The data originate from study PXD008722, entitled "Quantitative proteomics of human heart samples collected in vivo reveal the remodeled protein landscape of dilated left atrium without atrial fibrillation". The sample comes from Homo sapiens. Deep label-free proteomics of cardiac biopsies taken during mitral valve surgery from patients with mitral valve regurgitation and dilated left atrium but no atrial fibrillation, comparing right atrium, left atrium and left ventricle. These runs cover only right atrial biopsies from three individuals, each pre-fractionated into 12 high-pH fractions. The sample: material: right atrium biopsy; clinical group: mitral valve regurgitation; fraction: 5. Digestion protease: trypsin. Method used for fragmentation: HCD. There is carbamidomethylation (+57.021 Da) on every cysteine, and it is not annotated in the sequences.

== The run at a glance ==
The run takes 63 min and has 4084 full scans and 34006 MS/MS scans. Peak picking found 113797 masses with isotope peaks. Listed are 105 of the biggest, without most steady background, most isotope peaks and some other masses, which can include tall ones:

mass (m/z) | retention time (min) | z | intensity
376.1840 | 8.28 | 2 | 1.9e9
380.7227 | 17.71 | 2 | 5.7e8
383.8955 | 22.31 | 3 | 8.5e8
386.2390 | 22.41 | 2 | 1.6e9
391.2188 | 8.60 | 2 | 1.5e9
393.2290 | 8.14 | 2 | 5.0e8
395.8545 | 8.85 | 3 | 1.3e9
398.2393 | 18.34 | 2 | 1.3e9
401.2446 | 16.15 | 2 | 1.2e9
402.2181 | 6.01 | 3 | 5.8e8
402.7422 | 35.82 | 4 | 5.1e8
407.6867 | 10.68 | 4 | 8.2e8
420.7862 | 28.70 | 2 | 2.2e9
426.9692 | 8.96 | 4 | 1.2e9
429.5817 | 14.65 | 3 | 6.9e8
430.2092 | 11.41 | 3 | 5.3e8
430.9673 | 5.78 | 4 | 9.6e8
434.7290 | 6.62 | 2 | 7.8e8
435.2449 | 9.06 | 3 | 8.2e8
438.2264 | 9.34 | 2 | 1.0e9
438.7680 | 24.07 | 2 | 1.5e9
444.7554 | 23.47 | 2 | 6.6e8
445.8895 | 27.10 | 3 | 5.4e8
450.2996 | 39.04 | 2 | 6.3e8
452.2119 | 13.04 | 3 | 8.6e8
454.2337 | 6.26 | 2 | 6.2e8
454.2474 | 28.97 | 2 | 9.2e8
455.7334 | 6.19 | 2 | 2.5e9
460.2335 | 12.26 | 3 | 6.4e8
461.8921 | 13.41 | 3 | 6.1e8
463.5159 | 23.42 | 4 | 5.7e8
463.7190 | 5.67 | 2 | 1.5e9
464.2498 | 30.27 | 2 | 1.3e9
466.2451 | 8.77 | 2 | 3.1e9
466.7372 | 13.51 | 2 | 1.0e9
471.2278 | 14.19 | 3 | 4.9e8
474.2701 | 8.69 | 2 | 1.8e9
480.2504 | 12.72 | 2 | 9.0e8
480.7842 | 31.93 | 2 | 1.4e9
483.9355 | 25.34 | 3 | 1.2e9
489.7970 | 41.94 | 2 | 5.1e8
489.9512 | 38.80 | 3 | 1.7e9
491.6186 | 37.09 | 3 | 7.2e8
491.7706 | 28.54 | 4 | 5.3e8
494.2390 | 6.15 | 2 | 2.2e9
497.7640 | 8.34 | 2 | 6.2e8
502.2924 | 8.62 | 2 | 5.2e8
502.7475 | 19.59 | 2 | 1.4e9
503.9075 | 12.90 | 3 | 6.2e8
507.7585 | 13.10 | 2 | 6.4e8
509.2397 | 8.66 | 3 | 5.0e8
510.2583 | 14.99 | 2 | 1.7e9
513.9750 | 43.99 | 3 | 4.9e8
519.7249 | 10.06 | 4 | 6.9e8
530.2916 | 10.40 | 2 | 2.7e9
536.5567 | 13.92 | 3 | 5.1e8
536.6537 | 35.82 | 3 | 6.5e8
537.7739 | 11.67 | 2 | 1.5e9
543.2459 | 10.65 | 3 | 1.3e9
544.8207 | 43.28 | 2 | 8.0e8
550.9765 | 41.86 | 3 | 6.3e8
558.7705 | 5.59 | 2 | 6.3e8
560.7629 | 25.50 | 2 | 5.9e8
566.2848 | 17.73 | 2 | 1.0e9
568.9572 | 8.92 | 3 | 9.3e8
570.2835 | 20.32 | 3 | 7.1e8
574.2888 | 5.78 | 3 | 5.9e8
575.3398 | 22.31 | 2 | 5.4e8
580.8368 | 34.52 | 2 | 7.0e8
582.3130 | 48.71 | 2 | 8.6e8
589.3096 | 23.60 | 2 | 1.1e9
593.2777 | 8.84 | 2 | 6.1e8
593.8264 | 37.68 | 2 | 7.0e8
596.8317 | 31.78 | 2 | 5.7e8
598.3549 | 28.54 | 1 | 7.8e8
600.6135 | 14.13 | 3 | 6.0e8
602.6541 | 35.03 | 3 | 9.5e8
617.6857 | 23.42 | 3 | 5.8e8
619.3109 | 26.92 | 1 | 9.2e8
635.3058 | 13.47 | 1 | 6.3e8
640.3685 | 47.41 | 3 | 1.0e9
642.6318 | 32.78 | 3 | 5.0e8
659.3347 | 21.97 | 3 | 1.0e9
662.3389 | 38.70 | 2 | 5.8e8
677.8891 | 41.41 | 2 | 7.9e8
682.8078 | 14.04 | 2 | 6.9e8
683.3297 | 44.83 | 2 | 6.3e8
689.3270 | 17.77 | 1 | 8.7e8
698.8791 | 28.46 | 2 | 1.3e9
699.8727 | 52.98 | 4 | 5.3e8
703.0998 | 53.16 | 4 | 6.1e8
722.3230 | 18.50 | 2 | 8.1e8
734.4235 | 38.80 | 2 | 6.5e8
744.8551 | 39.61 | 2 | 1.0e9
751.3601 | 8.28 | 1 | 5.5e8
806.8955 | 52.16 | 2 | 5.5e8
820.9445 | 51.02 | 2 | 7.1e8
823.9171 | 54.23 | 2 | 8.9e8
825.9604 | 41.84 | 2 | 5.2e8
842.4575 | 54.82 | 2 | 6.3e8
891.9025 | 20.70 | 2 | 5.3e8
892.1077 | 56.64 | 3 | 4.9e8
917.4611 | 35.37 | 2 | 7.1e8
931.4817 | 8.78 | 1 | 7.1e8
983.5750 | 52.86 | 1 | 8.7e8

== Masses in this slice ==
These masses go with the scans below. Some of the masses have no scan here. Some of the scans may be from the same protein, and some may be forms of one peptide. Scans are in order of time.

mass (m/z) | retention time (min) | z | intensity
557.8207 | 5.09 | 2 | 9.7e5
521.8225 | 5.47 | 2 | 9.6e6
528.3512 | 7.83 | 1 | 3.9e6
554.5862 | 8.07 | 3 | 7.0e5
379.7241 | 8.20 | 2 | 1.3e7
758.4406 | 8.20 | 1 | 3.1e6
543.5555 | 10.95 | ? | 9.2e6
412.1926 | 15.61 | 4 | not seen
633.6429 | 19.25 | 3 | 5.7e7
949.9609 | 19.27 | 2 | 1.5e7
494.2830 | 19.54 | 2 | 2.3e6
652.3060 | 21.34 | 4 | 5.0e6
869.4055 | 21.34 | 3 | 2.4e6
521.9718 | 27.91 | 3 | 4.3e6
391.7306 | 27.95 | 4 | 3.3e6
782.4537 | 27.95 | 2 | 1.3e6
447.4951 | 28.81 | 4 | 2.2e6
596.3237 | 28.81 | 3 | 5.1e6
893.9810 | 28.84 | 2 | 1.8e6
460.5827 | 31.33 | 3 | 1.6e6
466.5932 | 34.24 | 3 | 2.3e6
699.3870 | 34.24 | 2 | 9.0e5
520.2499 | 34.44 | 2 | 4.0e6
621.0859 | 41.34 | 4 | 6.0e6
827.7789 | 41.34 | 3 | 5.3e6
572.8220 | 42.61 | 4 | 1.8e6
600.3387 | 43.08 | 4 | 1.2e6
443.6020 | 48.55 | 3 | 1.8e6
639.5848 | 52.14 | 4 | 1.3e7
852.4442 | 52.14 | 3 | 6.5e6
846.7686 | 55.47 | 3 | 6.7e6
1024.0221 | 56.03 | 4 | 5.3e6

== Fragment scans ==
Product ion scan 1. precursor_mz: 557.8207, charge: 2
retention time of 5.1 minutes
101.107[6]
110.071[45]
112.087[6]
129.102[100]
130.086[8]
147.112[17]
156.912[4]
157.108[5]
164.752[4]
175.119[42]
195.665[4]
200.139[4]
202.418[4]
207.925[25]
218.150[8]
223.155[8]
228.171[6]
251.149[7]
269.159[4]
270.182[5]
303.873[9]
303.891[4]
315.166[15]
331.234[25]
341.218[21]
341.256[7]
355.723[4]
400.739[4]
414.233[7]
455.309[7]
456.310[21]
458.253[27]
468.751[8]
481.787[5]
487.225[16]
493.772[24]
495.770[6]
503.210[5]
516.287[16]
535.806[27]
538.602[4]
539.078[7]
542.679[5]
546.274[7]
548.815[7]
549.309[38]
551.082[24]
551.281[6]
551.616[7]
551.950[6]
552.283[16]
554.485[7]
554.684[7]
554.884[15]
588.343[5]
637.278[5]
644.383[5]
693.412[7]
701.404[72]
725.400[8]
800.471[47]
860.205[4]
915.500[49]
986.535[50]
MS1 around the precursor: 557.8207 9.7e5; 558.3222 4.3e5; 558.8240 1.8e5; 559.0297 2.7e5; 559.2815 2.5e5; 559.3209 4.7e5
Assignment: KADVGKNQVR, probability 99%
Fragment ions: 101.11 a1 | 112.09 imm R-NH3 | 157.11 y1-H2O | 175.12 y1 | 200.14 b2 | 315.17 b3 | 400.74 y7++ | 414.23 b4 | 458.25 y8++ | 493.77 y9++ | 516.29 y4 | 548.82 prec-H2O++ | 549.31 prec-NH3++ | 644.38 y5 | 701.40 y6 | 800.47 y7 | 915.50 y8 | 986.54 y9

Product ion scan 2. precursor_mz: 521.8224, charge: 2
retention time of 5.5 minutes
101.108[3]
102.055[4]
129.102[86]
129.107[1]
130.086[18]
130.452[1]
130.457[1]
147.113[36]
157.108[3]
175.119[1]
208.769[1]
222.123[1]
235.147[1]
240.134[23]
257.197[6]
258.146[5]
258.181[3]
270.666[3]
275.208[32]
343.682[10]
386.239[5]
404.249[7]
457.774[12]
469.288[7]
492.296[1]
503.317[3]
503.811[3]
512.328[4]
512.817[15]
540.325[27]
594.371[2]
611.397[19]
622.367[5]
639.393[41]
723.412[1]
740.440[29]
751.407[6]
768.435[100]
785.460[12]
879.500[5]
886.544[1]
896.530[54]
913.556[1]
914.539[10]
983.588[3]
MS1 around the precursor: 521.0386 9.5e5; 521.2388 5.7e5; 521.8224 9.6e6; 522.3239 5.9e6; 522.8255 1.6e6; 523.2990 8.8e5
Assignment: RIAQAVEKK, probability 99%
Fragment ions: 101.11 imm K | 102.06 imm E | 129.10 y1-H2O | 130.09 y1-NH3 | 147.11 y1 | 235.15 b4++ | 240.13 EK-H2O internal | 257.20 y2-H2O | 258.15 EK internal | 258.18 y2-NH3 | 270.67 b5++ | 275.21 y2 | 386.24 y3-H2O | 404.25 y3 | 469.29 b4 | 503.32 y4 | 512.33 a5 | 512.82 prec-H2O++ | 540.33 b5 | 611.40 a6 | 622.37 b6-NH3 | 639.39 b6 | 740.44 a7 | 751.41 b7-NH3 | 768.44 b7 | 879.50 b8-NH3 | 896.53 b8

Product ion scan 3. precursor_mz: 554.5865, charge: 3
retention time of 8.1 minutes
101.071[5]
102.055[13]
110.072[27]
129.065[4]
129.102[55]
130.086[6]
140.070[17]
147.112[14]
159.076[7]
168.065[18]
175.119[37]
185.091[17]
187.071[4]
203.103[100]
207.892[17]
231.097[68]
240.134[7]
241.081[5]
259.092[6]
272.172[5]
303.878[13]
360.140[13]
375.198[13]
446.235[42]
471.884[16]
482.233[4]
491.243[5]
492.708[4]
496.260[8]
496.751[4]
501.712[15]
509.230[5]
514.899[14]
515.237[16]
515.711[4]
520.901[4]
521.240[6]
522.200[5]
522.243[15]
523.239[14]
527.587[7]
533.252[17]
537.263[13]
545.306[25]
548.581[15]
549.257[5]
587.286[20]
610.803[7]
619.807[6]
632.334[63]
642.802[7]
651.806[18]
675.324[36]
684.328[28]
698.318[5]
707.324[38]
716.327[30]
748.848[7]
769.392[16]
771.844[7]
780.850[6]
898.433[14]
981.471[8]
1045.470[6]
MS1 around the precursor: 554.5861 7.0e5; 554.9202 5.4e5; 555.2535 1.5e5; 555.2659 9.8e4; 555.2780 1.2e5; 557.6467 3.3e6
Assignment: TEEEKM[+15.9949]EHSVAAER, probability 99%
Fragment ions: 102.06 imm E | 110.07 imm H | 175.12 y1 | 203.10 a2 | 231.10 b2 | 241.08 EE-H2O internal | 259.09 EE internal | 360.14 b3 | 375.20 y3 | 446.24 y4 | 491.24 y9-CH4SO++ | 515.71 b8++ | 520.90 y13+++ | 521.24 y13+++ M+1 | 523.24 y9++ | 533.25 prec-CH4SO+++ | 545.31 y5 | 548.58 prec-H2O+++ | 587.29 y10++ | 619.81 y11-CH4SO++ | 632.33 y6 | 642.80 y11-H2O++ | 651.81 y11++ | 684.33 y12-CH4SO++ | 707.32 y12-H2O++ | 716.33 y12++ | 748.85 y13-CH4SO++ | 769.39 y7 | 771.84 y13-H2O++ | 780.85 y13++ | 898.43 y8 | 981.47 y9-CH4SO | 1045.47 y9

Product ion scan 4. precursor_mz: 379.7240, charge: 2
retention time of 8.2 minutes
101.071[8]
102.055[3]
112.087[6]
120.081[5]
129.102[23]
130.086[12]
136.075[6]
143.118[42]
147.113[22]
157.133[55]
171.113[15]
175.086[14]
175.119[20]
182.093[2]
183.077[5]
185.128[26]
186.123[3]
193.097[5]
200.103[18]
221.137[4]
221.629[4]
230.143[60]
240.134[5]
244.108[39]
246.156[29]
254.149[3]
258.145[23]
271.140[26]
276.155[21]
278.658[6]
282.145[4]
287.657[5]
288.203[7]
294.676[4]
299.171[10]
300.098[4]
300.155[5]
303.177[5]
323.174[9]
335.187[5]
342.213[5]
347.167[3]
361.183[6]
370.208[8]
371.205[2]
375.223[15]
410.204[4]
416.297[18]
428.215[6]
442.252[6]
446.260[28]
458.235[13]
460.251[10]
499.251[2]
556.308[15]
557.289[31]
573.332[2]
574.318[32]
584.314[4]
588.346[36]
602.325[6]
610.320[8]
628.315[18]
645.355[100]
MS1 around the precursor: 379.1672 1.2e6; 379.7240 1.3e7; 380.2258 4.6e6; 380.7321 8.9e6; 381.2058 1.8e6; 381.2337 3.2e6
Assignment: IAQAVEK, probability 99%
Fragment ions: 101.07 imm Q | 102.06 imm E | 129.10 y1-H2O | 130.09 y1-NH3 | 143.12 AV-CO internal | 147.11 y1 | 157.13 a2 | 171.11 AV internal | 185.13 b2 | 200.10 AQ internal | 258.15 y2-H2O | 271.14 AQA internal | 276.16 y2 | 278.66 y5-H2O++ | 282.15 AVE-H2O internal | 299.17 QAV internal | 300.16 AVE internal | 370.21 AQAV internal | 375.22 y3 | 428.22 QAVE internal | 446.26 y4 | 556.31 y5-H2O | 557.29 y5-NH3 | 574.32 y5 | 645.36 y6

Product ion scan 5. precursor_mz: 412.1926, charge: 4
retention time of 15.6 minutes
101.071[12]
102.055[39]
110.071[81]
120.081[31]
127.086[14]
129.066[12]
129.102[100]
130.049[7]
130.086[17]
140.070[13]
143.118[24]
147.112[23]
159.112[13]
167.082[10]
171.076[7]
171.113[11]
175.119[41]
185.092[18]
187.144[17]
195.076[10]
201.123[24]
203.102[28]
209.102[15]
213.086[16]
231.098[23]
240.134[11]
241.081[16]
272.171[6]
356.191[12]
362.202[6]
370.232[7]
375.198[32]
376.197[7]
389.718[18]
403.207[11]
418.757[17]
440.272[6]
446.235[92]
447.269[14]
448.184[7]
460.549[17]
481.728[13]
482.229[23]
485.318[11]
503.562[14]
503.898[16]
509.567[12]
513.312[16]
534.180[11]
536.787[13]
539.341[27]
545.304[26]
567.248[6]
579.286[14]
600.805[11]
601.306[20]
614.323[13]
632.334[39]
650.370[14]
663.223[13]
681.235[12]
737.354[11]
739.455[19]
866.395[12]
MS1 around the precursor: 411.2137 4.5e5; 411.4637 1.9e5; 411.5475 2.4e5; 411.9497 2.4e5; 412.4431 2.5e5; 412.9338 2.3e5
Compared with scan 3, the neutral mass is about 16.00 Da lighter. Shared peaks include that scan's b2, y1, y3, y4, y5 and y6. Moved by the same mass, divided by the ion's charge: that scan's y10++ to 579.29.
Assignment: TEEEKMEHSVAAER, probability 99%
Fragment ions: 102.06 imm E | 110.07 imm H | 175.12 y1 | 203.10 a2 | 213.09 b2-H2O | 231.10 b2 | 375.20 y3 | 376.20 y7-H2O++ | 446.24 y4 | 545.30 y5 | 579.29 y10++ | 614.32 y6-H2O | 632.33 y6

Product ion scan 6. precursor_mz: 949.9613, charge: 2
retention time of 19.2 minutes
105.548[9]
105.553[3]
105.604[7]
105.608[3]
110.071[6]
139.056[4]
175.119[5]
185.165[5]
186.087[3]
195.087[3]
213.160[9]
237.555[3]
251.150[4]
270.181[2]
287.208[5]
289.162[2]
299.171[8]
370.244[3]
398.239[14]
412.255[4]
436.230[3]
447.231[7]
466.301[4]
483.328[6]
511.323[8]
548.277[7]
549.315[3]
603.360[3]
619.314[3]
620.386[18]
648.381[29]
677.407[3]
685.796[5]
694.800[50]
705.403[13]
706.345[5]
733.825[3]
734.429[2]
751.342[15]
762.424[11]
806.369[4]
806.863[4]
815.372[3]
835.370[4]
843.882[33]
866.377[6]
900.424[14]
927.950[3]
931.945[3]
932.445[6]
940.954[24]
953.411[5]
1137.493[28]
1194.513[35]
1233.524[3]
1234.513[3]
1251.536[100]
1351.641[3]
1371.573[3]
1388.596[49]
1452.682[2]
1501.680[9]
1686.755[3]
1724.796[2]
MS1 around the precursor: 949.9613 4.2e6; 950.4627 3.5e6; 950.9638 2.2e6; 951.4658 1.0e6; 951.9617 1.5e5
Assignment: VLGQLHGGPSSCSATGTNR, probability 99%
Fragment ions: 110.07 imm H | 175.12 y1 | 185.17 a2 | 186.09 GQ internal | 195.09 HG internal | 213.16 b2 | 251.15 LH internal | 270.18 b3 | 289.16 y2 | 299.17 LGQ internal | 370.24 a4 | 398.24 b4 | 412.26 LGQL internal | 436.23 GQLH internal | 447.23 y4 | 483.33 a5 | 511.32 b5 | 548.28 y5 | 619.31 y6 | 620.39 a6 | 648.38 b6 | 677.41 a7 | 685.80 y14-H2O++ | 694.80 y14++ | 705.40 b7 | 706.35 y7 | 734.43 a8 | 751.34 y15++ | 762.42 b8 | 806.37 y16-H2O++ | 806.86 y16-NH3++ | 815.37 y16++ | 835.37 y17-NH3++ | 843.88 y17++ | 866.38 y8 | 900.42 y18++ | 940.95 prec-H2O++ | 953.41 y9 | 1137.49 y11 | 1194.51 y12 | 1233.52 y13-H2O | 1234.51 y13-NH3 | 1251.54 y13 | 1351.64 b14 | 1371.57 y14-NH3 | 1388.60 y14 | 1452.68 b15 | 1501.68 y15 | 1686.76 y17 | 1724.80 b18

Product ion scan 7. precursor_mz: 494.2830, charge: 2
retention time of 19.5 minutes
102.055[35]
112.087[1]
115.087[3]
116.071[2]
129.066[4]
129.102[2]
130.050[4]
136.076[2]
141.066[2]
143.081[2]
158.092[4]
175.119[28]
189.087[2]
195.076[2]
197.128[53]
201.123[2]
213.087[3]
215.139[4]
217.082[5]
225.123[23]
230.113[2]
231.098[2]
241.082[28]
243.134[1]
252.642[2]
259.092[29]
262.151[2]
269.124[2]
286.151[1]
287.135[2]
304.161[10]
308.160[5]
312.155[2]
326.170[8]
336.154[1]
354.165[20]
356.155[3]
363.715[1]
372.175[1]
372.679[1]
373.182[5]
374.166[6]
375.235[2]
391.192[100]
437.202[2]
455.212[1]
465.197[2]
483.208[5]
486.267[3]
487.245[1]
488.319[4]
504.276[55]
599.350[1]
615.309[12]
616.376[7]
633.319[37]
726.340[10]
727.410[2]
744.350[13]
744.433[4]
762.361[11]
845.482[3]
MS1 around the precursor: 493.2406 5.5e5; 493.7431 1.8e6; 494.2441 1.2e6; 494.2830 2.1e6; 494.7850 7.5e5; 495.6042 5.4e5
Assignment: unidentified

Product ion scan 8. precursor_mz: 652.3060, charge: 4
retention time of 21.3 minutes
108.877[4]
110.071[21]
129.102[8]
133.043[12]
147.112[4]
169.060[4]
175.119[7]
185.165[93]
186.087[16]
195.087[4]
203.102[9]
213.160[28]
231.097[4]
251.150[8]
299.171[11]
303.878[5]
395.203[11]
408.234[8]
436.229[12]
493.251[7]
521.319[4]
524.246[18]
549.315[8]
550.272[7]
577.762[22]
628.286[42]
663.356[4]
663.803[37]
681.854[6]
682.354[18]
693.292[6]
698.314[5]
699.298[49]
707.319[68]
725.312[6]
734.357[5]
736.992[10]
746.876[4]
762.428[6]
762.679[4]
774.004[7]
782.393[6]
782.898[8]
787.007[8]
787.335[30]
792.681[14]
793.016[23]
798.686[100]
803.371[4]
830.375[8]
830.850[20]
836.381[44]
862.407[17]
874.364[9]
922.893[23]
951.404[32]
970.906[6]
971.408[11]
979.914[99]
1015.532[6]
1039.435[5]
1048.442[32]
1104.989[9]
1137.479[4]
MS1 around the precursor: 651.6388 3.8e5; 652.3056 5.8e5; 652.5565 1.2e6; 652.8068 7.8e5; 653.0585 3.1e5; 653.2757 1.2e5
Against scan 6, the neutral mass is about 707.29 Da heavier. Shared peaks include that scan's b2, b8 and y1. Moved by the same mass, divided by the ion's charge: that scan's y14++ to 1048.44 (y20++ here), y15++ to 1104.99 (y21++ here).
Assignment: VLGQLHGGPSSCSATGTNRSDQ[+0.9840]YGR, probability 85%; VLGQLHGGPSSCSATGTN[+0.9840]RSDQYGR, probability 10%
Fragment ions (first sequence): 110.07 imm H | 133.04 imm C(cam) | 175.12 y1 | 185.17 a2 | 186.09 GQ internal | 195.09 HG internal | 213.16 b2 | 251.15 LH internal | 299.17 LGQ internal | 395.20 y3 | 436.23 GQLH internal | 524.25 y4 | 577.76 y10++ | 628.29 y11++ | 663.80 y12++ | 698.31 y13-H2O++ | 699.30 y20+++ | 707.32 y13++ | 736.99 y21+++ | 762.43 b8 | 787.34 y14++ | 798.69 y23+++ | 830.85 y15++ | 836.38 y24+++ | 874.36 y16++ | 922.89 y17++ | 951.40 y18++ | 970.91 y19-H2O++ | 971.41 y19-NH3++ | 979.91 y19++ | 1015.53 b11-H2O | 1039.44 y20-H2O++ | 1048.44 y20++ | 1104.99 y21++ | 1137.48 y10-NH3

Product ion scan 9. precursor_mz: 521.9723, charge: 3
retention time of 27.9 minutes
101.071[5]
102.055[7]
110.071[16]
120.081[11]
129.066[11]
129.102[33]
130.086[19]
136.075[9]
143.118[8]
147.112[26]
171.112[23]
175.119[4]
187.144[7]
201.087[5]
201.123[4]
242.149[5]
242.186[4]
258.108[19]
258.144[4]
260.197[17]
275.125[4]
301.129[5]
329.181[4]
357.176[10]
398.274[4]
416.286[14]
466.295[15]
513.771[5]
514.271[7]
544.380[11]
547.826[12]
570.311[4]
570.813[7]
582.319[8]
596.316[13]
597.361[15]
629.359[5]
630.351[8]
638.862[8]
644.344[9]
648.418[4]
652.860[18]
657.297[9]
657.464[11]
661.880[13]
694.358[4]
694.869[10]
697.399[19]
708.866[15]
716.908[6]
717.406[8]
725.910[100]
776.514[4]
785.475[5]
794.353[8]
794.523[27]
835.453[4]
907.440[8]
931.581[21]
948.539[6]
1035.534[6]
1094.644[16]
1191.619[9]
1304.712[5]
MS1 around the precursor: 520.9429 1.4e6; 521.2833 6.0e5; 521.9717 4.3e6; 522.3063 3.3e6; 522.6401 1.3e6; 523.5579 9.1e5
Assignment: IGAEVYHHLKGVIK, probability 99%
Fragment ions: 101.07 GA-CO internal | 102.06 imm E | 110.07 imm H | 129.07 GA internal | 129.10 y1-H2O | 130.09 y1-NH3 | 136.08 imm Y | 143.12 a2 | 147.11 y1 | 171.11 b2 | 201.09 AE internal | 242.15 b3 | 242.19 y2-H2O | 258.11 GAE internal | 260.20 y2 | 275.13 HH internal | 301.13 YH internal | 357.18 GAEV internal | 398.27 y4-H2O | 416.29 y4 | 466.30 y8++ | 544.38 y5 | 547.83 y9++ | 597.36 y10++ | 644.34 b12-NH3++ | 652.86 b12++ | 657.46 y6 | 661.88 y11++ | 697.40 y12++ | 716.91 y13-H2O++ | 717.41 y13-H2O++ M+1 | 725.91 y13++ | 794.52 y7 | 907.44 b8 | 931.58 y8 | 1094.64 y9 | 1304.71 b12

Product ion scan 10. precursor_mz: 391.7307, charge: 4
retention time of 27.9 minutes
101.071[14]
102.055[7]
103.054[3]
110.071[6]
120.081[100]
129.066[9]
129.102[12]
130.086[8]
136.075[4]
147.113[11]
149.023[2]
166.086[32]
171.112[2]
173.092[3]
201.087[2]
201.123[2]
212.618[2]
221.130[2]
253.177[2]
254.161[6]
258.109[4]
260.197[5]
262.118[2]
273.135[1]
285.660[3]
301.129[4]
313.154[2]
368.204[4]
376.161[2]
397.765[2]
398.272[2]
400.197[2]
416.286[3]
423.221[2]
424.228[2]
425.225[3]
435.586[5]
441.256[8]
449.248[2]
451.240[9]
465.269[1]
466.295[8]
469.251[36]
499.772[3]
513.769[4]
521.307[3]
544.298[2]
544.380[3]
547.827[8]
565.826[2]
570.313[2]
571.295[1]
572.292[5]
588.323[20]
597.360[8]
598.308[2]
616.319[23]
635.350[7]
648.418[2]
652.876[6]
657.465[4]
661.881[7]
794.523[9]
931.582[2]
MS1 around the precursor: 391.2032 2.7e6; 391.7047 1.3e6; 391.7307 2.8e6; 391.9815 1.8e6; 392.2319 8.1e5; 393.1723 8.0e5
Same neutral mass as scan 9, in a different charge state and at about the same time. Shared peaks include that scan's y5, y6, y7, y8, y8++, y9++, y10++ and y11++.
Assignment: IGAEVYHHLKGVIK, probability 99%
Fragment ions: 102.06 imm E | 110.07 imm H | 129.10 y1-H2O | 130.09 y1-NH3 | 136.08 imm Y | 147.11 y1 | 171.11 b2 | 258.11 GAE internal | 260.20 y2 | 397.77 y7++ | 400.20 VYH internal | 416.29 y4 | 465.27 y12+++ | 466.30 y8++ | 544.38 y5 | 547.83 y9++ | 597.36 y10++ | 652.88 y11-H2O++ | 657.47 y6 | 661.88 y11++ | 794.52 y7 | 931.58 y8

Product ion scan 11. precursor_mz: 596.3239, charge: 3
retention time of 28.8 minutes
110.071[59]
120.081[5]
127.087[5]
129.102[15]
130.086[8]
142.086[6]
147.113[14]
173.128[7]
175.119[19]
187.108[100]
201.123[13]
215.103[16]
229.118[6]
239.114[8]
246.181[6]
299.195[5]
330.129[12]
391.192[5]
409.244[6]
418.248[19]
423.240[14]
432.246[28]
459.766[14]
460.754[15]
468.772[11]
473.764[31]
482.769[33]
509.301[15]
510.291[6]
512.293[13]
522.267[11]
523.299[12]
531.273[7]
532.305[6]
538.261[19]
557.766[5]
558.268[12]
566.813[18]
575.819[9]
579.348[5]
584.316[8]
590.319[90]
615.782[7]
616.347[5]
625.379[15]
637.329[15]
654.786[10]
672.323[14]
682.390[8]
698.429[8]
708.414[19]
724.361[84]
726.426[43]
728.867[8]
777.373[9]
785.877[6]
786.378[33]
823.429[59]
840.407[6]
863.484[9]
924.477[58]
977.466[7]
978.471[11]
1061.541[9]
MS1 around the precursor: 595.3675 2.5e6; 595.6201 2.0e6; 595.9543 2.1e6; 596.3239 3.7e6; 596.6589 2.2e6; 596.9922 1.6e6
Assignment: LRNQITHTVSVFSER, probability 99%
Fragment ions: 110.07 imm H | 120.08 imm F | 127.09 b2-NH3++ | 173.13 TV-CO internal | 175.12 y1 | 187.11 VS internal | 201.12 TV internal | 239.11 TH internal | 391.19 y3 | 423.24 b7-H2O++ | 432.25 b7++ | 473.76 b8-H2O++ | 482.77 b8++ | 512.29 b4 | 522.27 y9-H2O++ | 523.30 b9-H2O++ | 531.27 y9++ | 532.31 b9++ | 538.26 y4 | 566.81 b10-H2O++ | 575.82 b10++ | 590.32 prec-H2O+++ | 616.35 b11-H2O++ | 625.38 b5 | 637.33 y5 | 698.43 a6 | 708.41 b6-H2O | 724.36 y6 | 726.43 b6 | 823.43 y7 | 863.48 b7 | 924.48 y8 | 1061.54 y9

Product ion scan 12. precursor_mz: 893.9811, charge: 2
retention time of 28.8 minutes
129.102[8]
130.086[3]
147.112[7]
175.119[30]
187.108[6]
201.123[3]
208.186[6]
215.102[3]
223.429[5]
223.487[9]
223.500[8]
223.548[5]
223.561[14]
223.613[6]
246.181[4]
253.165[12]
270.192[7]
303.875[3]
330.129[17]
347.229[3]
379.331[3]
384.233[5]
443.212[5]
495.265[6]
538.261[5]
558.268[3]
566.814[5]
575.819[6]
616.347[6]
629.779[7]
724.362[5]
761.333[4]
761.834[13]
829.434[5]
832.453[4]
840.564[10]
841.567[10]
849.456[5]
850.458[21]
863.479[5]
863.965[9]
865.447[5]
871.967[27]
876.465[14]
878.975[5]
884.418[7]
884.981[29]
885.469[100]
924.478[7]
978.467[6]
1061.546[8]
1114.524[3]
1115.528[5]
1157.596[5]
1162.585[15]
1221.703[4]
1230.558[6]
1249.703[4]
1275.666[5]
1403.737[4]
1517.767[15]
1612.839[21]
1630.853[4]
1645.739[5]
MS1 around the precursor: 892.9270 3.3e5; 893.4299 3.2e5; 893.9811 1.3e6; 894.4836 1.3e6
Same neutral mass as scan 11, at another charge and at about the same time. Shared peaks include scan 11's b7, b10++, y1, y4, y6, y8 and y9.
Assignment: LRNQITHTVSVFSER, probability 99%
Fragment ions: 175.12 y1 | 187.11 VS internal | 201.12 TV internal | 253.17 b2-NH3 | 270.19 b2 | 384.23 b3 | 495.27 b4-NH3 | 538.26 y4 | 566.81 b10-H2O++ | 575.82 b10++ | 616.35 b11-H2O++ | 724.36 y6 | 863.48 b7 | 884.98 prec-H2O++ | 885.47 prec-NH3++ | 924.48 y8 | 1061.55 y9 | 1162.59 y10 | 1221.70 a11 | 1249.70 b11 | 1275.67 y11 | 1403.74 y12 | 1517.77 y13 | 1612.84 b14

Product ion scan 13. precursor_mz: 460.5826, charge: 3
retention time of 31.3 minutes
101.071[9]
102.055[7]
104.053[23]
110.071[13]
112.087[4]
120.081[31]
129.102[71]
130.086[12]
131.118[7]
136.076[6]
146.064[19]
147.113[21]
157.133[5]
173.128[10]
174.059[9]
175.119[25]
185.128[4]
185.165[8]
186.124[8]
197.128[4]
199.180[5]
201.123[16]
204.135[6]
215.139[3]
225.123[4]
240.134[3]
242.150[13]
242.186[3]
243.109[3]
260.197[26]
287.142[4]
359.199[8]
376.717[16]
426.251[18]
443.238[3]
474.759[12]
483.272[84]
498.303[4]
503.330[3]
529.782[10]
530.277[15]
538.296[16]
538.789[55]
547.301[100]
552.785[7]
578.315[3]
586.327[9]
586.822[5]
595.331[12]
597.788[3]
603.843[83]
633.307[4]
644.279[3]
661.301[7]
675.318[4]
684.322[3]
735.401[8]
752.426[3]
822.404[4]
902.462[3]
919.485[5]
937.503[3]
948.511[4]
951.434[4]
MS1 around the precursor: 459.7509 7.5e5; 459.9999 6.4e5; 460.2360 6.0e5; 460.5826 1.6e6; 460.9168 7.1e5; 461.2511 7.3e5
Assignment: [+42.0106]-MIQNVGNHLRR, probability 99%
Fragment ions: 101.07 imm Q | 104.05 imm M | 110.07 imm H | 112.09 imm R-NH3 | 146.06 a1 | 174.06 b1 | 175.12 y1 | 242.15 IQ internal | 243.11 QN internal | 287.14 b2 | 376.72 y6++ | 426.25 y7++ | 474.76 y8-NH3++ | 483.27 y8++ | 538.79 y9-NH3++ | 547.30 y9++ | 595.33 y10-NH3++ | 603.84 y10++ | 735.40 y6-NH3 | 752.43 y6 | 948.51 y8-NH3

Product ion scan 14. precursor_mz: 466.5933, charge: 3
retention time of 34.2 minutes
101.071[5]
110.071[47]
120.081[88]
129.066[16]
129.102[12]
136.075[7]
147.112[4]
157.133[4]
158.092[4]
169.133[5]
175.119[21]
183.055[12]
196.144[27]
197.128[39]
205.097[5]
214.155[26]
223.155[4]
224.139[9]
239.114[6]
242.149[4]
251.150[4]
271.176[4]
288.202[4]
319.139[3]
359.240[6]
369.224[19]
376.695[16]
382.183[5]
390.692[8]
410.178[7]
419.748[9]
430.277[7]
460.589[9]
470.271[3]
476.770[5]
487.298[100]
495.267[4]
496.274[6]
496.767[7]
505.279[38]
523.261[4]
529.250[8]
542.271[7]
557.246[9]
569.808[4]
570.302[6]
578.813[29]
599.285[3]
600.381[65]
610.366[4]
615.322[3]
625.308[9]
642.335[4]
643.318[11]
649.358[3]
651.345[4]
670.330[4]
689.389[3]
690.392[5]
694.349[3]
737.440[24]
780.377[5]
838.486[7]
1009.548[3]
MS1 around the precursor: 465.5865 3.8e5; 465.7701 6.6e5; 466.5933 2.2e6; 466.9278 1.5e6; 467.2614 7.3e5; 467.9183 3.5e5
Assignment: QIFGNTHIGAALR, probability 99%
Fragment ions: 101.07 a1 | 110.07 imm H | 120.08 imm F | 129.07 GA internal | 158.09 y1-NH3 | 175.12 y1 | 205.10 FG internal | 214.16 a2 | 223.16 HI-CO internal | 224.14 b2-H2O | 239.11 TH internal | 242.15 b2 | 251.15 HI internal | 271.18 y2-NH3 | 288.20 y2 | 319.14 FGN internal | 359.24 y3 | 369.22 y7++ | 390.69 b7-H2O++ | 410.18 GNTH internal | 419.75 y8++ | 430.28 y4 | 460.59 prec-H2O+++ | 470.27 y5-NH3 | 476.77 y9++ | 487.30 y5 | 496.27 y10-H2O++ | 496.77 y10-NH3++ | 505.28 y10++ | 542.27 b5-H2O | 569.81 y11-H2O++ | 570.30 y11-NH3++ | 578.81 y11++ | 600.38 y6 | 643.32 b6-H2O | 737.44 y7 | 780.38 b7-H2O | 838.49 y8 | 1009.55 y10

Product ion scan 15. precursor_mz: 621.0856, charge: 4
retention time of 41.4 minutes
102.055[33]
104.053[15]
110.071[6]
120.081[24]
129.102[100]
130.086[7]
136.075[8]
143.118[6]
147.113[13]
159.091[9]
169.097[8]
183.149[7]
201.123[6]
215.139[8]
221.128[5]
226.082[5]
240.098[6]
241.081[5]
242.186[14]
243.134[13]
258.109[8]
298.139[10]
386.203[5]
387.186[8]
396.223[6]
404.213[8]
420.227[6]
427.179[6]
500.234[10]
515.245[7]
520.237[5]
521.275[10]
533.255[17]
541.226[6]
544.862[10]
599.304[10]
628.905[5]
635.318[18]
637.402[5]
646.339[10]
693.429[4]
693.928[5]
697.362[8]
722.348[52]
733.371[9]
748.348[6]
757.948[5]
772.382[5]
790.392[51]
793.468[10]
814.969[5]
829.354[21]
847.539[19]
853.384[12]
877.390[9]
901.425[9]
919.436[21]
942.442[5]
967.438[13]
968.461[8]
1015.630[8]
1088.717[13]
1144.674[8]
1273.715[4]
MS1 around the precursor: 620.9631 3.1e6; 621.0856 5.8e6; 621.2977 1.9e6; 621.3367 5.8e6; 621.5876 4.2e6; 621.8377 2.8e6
Assignment: IKPLKLPQGLPAEENMSNTCLK, probability 99%
Fragment ions: 102.06 imm E | 104.05 imm M | 129.10 y1-H2O | 130.09 y1-NH3 | 147.11 y1 | 242.19 b2 | 298.14 PAE internal | 396.22 LPQG internal | 420.23 y3 | 427.18 PAEE internal | 521.28 y4 | 541.23 PAEEN internal | 544.86 b10++ | 628.91 b12++ | 635.32 y5 | 693.43 b13++ | 693.93 b13++ M+1 | 722.35 y6 | 757.95 b14++ | 814.97 b15++ | 853.38 y7 | 967.44 y8 | 1088.72 b10

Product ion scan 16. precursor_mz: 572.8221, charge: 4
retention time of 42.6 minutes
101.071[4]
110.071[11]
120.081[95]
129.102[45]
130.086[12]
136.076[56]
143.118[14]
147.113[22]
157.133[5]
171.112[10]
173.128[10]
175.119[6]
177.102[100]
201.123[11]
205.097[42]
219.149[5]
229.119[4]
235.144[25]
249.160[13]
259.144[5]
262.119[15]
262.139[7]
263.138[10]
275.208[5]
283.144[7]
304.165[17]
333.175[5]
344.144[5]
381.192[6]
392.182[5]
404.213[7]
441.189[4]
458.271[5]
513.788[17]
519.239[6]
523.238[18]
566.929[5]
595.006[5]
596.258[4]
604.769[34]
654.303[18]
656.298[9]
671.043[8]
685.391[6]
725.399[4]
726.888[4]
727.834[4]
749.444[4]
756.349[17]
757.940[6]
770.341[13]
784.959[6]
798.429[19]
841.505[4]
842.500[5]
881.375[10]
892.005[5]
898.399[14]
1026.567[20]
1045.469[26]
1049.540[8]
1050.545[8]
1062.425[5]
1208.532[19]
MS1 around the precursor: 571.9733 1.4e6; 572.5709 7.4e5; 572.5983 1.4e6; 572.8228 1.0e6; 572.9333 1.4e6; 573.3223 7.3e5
Assignment: LYDIDVAKVNTLIRPDGEKK at M+1, probability 90%
Fragment ions: 129.10 y1-H2O | 130.09 y1-NH3 | 136.08 imm Y | 147.11 y1 | 249.16 a2 | 259.14 b2-H2O | 275.21 y2 | 392.18 b3 | 595.01 y16+++ | 671.04 y18+++ | 685.39 y12++ | 725.40 y19+++ | 749.44 y13++ | 784.96 y14++ | 892.01 y16++

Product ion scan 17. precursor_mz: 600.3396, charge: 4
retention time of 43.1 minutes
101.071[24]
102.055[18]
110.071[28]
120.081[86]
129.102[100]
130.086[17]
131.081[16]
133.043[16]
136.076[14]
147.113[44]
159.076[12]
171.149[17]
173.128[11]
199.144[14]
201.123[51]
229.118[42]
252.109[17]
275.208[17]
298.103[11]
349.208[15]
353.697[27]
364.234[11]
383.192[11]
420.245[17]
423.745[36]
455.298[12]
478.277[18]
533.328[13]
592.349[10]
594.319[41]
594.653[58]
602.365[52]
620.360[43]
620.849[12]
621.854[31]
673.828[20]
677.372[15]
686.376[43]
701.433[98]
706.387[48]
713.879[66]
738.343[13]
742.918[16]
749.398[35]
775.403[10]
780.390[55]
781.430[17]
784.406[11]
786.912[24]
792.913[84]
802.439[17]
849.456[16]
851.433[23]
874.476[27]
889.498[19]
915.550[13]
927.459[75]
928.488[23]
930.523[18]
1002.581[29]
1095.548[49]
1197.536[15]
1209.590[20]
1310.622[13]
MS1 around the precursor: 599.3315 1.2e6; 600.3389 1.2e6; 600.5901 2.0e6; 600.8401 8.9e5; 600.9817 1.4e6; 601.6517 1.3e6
Assignment: NKVIFVISAGETSHLDGEILKK, probability 99%
Fragment ions: 102.06 imm E | 110.07 imm H | 120.08 imm F | 129.10 y1-H2O | 130.09 y1-NH3 | 147.11 y1 | 275.21 y2 | 455.30 b4 | 602.37 b5 | 620.85 y11++ | 686.38 y19+++ | 701.43 b6 | 713.88 y13++ | 749.40 y14++ | 784.41 y15-NH3++ | 792.91 y15++ | 849.46 y16++ | 915.55 y8
Likely also present: VELLHNPAFCSLATTK (3+, m/z 600.98): 229.12 b2 | 349.21 y3 | 420.25 y4 | 533.33 y5 | 592.35 b5 | 620.36 y6 | 706.39 b6 | 780.39 y7 | 874.48 b8 | 927.46 y8 | 1095.55 y10 | 1209.59 y11

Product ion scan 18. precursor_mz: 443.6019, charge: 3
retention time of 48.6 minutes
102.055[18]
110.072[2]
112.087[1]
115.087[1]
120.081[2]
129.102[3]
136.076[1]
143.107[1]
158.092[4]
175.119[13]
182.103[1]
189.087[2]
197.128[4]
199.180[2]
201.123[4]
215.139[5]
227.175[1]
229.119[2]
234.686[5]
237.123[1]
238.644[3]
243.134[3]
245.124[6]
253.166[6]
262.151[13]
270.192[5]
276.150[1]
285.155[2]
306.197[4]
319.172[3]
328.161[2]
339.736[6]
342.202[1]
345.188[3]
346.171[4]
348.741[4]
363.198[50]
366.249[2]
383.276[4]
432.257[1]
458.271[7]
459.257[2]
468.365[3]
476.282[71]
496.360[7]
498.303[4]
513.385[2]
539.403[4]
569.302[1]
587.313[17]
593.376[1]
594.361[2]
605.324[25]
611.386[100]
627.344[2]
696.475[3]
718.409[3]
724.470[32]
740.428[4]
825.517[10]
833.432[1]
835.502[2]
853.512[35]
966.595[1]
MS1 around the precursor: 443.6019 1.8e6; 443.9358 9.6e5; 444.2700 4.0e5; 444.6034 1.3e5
Assignment: LRLLDLELTSR, probability 99%
Fragment ions: 102.06 imm E | 112.09 imm R-NH3 | 158.09 y1-NH3 | 175.12 y1 | 182.10 y3++ | 189.09 TS internal | 197.13 LT-H2O internal | 199.18 LL-CO internal | 201.12 LD-CO internal | 215.14 LT internal | 227.18 LL internal | 229.12 LD internal | 238.64 y4++ | 243.13 LE internal | 245.12 y2-NH3 | 253.17 b2-NH3 | 262.15 y2 | 270.19 b2 | 306.20 b5++ | 342.20 LLD internal | 345.19 y3-H2O | 346.17 y3-NH3 | 363.20 y3 | 366.25 b3-NH3 | 383.28 b3 | 458.27 y4-H2O | 459.26 y4-NH3 | 468.37 a4 | 476.28 y4 | 496.36 b4 | 498.30 RLLD internal | 587.31 y5-H2O | 593.38 b5-H2O | 594.36 b5-NH3 | 605.32 y5 | 611.39 b5 | 696.48 a6 | 718.41 y6 | 724.47 b6 | 825.52 a7 | 833.43 y7 | 835.50 b7-H2O | 853.51 b7 | 966.60 b8

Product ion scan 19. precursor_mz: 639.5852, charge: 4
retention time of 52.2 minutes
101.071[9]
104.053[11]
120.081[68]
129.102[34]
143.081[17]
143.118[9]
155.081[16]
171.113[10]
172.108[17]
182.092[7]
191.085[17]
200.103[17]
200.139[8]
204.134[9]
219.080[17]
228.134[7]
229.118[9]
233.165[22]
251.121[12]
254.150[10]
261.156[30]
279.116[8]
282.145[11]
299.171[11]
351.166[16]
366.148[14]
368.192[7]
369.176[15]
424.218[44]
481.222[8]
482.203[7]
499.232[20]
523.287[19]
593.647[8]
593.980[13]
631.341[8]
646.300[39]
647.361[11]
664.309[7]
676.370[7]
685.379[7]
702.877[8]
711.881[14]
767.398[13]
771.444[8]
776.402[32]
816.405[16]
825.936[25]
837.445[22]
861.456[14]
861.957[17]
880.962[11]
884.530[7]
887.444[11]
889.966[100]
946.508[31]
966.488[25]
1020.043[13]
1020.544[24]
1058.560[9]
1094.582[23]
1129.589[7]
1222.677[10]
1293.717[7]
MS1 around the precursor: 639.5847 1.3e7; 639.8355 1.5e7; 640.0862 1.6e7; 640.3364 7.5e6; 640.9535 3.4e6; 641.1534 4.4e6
Assignment: QAVSMFLGAVEEAKKEGGTVVYGGK, probability 99%
Fragment ions: 101.07 a1 | 104.05 imm M | 120.08 imm F | 129.10 y1-H2O | 143.12 AV-CO internal | 171.11 AV internal | 172.11 a2 | 182.09 b2-H2O | 191.09 SM-CO internal | 200.10 b2 | 200.14 AK internal | 204.13 y2 | 219.08 SM internal | 228.13 GAV internal | 229.12 VE internal | 251.12 MF-CO internal | 261.16 y3 | 279.12 MF internal | 282.15 b3-NH3 | 299.17 b3 | 366.15 SMF internal | 368.19 b4-H2O | 369.18 b4-NH3 | 424.22 y4 | 499.23 b5-H2O | 523.29 y5 | 593.65 y18+++ | 593.98 y18+++ M+1 | 631.34 y19+++ | 646.30 b6-H2O | 647.36 y13++ | 664.31 b6 | 702.88 y14-H2O++ | 711.88 y14++ | 767.40 y15-H2O++ | 776.40 y15++ | 816.41 b8-H2O | 825.94 y16++ | 837.45 y9 | 861.46 y17++ | 861.96 y17++ M+1 | 880.96 y18-H2O++ | 887.44 b9-H2O | 889.97 y18++ | 946.51 y19++ | 966.49 y10 | 1020.04 y20++ | 1020.54 y20++ M+1 | 1094.58 y11 | 1222.68 y12 | 1293.72 y13

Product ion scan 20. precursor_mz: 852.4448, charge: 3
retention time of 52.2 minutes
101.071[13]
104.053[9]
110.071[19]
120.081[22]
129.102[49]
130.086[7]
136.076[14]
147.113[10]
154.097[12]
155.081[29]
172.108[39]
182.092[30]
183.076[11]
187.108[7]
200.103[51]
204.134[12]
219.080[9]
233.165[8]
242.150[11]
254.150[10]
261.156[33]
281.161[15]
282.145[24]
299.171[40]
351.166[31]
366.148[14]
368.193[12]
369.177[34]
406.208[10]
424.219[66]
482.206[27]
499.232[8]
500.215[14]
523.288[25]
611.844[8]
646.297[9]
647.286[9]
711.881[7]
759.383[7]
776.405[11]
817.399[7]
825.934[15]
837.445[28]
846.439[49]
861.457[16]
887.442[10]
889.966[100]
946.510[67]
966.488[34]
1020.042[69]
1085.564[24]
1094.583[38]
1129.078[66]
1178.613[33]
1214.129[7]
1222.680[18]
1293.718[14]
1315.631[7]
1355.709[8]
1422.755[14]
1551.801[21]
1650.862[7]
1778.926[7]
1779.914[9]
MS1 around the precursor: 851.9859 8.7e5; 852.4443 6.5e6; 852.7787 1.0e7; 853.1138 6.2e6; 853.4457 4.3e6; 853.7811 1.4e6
Same neutral mass as scan 19, at another charge and at about the same time. Recurring here: scan 19's y13, y14++, y15++, y16++, y17++, y18++, y19++ and y20++.
Assignment: QAVSMFLGAVEEAKKEGGTVVYGGK, probability 99%
Fragment ions: 101.07 a1 | 104.05 imm M | 120.08 imm F | 129.10 y1-H2O | 130.09 y1-NH3 | 136.08 imm Y | 147.11 y1 | 172.11 a2 | 182.09 b2-H2O | 183.08 b2-NH3 | 187.11 y2-NH3 | 200.10 b2 | 204.13 y2 | 219.08 SM internal | 242.15 LGA internal | 261.16 y3 | 281.16 b3-H2O | 282.15 b3-NH3 | 299.17 b3 | 366.15 SMF internal | 368.19 b4-H2O | 369.18 b4-NH3 | 406.21 y4-H2O | 424.22 y4 | 499.23 b5-H2O | 500.22 b5-NH3 | 523.29 y5 | 611.84 y12++ | 646.30 b6-H2O | 647.29 b6-NH3 | 711.88 y14++ | 759.38 b7-H2O | 776.41 y15++ | 825.93 y16++ | 837.45 y9 | 846.44 prec-H2O+++ | 861.46 y17++ | 887.44 b9-H2O | 889.97 y18++ | 946.51 y19++ | 966.49 y10 | 1020.04 y20++ | 1085.56 y21++ | 1094.58 y11 | 1129.08 y22++ | 1178.61 y23++ | 1214.13 y24++ | 1222.68 y12 | 1293.72 y13 | 1315.63 b13-H2O | 1422.76 y14 | 1551.80 y15 | 1650.86 y16 | 1778.93 y18

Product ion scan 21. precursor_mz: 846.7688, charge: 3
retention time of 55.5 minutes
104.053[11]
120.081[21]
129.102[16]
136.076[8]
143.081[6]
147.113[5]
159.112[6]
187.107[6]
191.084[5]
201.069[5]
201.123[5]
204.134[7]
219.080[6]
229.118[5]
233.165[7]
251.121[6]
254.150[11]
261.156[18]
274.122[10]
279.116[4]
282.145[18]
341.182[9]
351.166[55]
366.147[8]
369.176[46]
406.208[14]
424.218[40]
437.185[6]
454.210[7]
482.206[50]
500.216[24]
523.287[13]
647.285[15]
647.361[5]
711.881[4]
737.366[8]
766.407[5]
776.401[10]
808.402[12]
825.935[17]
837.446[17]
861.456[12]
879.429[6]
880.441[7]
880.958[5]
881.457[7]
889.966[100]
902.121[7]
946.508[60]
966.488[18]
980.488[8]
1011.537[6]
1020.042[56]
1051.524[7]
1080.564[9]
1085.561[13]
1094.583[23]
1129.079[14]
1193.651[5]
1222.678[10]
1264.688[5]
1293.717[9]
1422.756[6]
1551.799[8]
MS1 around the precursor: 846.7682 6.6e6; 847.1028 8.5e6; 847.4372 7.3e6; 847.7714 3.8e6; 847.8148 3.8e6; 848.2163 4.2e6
Relative to scan 19, this peptide measures about 17.03 Da lighter. Recurring here: that scan's y13++, y14++, y15++, y16++, y17++, y18++, y19++ and y20++. Moved by the same mass: scan 19's b3 to 282.15, b6 to 647.29.
Assignment: [-17.0265]-QAVSMFLGAVEEAKKEGGTVVYGGK, probability 99%
Fragment ions: 104.05 imm M | 120.08 imm F | 129.10 y1-H2O | 136.08 imm Y | 147.11 y1 | 187.11 y2-NH3 | 191.08 SM-CO internal | 201.07 SM-H2O internal | 201.12 TV internal | 204.13 y2 | 219.08 SM internal | 229.12 VE internal | 251.12 MF-CO internal | 254.15 a3 | 261.16 y3 | 279.12 MF internal | 282.15 b3 | 341.18 a4 | 351.17 b4-H2O | 366.15 SMF internal | 369.18 b4 | 406.21 y4-H2O | 424.22 y4 | 482.21 b5-H2O | 500.22 b5 | 523.29 y5 | 647.29 b6 | 647.36 y13++ | 711.88 y14++ | 776.40 y15++ | 825.94 y16++ | 837.45 y9 | 861.46 y17++ | 880.96 y18-H2O++ | 881.46 y18-NH3++ | 889.97 y18++ | 946.51 y19++ | 966.49 y10 | 1011.54 y20-NH3++ | 1020.04 y20++ | 1085.56 y21++ | 1094.58 y11 | 1129.08 y22++ | 1222.68 y12 | 1293.72 y13 | 1422.76 y14 | 1551.80 y15

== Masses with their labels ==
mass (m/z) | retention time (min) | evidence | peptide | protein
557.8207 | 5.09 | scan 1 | KADVGKNQVR | COL6A6
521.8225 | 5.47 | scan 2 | RIAQAVEKK | ENO3
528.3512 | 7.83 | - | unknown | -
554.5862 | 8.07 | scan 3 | TEEEKM[+15.9949]EHSVAAER | ACOT11
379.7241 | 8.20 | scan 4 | IAQAVEK | ENO3
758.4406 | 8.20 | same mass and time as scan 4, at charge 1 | IAQAVEK | ENO3
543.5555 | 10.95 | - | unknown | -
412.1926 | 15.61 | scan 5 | TEEEKMEHSVAAER | ACOT11
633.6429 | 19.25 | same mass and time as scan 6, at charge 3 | VLGQLHGGPSSCSATGTNR | Protease 1 (P15636) of Achromobacter lyticus, a contaminant
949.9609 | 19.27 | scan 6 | VLGQLHGGPSSCSATGTNR | Protease 1 (P15636) of Achromobacter lyticus, a contaminant
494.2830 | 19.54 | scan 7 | unknown | -
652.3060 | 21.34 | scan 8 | VLGQLHGGPSSCSATGTNRSDQ[+0.9840]YGR (site uncertain) | Protease 1 (P15636) of Achromobacter lyticus, a contaminant
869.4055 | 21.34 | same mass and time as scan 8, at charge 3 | VLGQLHGGPSSCSATGTNRSDQ[+0.9840]YGR (site uncertain) | Protease 1 (P15636) of Achromobacter lyticus, a contaminant
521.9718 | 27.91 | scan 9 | IGAEVYHHLKGVIK | ENO3
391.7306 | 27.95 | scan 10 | IGAEVYHHLKGVIK | ENO3
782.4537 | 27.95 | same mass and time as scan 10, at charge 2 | IGAEVYHHLKGVIK | ENO3
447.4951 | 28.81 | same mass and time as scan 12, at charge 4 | LRNQITHTVSVFSER | COL6A6
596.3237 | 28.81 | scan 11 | LRNQITHTVSVFSER | COL6A6
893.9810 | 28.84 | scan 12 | LRNQITHTVSVFSER | COL6A6
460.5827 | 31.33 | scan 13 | [+42.0106]-MIQNVGNHLRR | ACOT11
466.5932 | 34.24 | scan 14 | QIFGNTHIGAALR | COL6A6
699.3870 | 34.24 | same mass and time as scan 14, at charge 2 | QIFGNTHIGAALR | COL6A6
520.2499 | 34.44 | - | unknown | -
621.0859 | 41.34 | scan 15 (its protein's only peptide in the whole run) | IKPLKLPQGLPAEENMSNTCLK | MRPL30 (rests on one peptide)
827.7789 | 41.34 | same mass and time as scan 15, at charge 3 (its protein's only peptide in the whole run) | IKPLKLPQGLPAEENMSNTCLK | MRPL30 (rests on one peptide)
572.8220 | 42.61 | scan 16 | LYDIDVAKVNTLIRPDGEKK at M+1 | -
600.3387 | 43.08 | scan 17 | NKVIFVISAGETSHLDGEILKK | COL6A6
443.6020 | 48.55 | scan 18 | LRLLDLELTSR | MRPS28
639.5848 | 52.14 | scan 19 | QAVSMFLGAVEEAKKEGGTVVYGGK | ALDH7A1
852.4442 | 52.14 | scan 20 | QAVSMFLGAVEEAKKEGGTVVYGGK | ALDH7A1
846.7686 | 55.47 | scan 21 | [-17.0265]-QAVSMFLGAVEEAKKEGGTVVYGGK | ALDH7A1
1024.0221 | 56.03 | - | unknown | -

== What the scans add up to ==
- Scans 1, 11, 12, 14 and 17: 4 peptides of Collagen alpha-6(VI) chain (COL6A6, A6NMZ7). These scans cover residues 407-421, 838-847, 1072-1084 and 2082-2103 of its 2263 residues.
- Scans 2, 4, 9 and 10: 3 peptides of Beta-enolase (ENO3, P13929). These scans cover residues 184-197 and 327-335 of its 434 residues.
- Scans 3, 5 and 13: 2 peptides of Acyl-coenzyme A thioesterase 11 (ACOT11, Q8WXI4). These scans cover residues 1-11 and 167-180 of its 607 residues.
- Scans 6 and 8: 2 peptides of Protease 1 (P15636, Achromobacter lyticus), a common contaminant. These scans cover residues 410-434 of its 653 residues.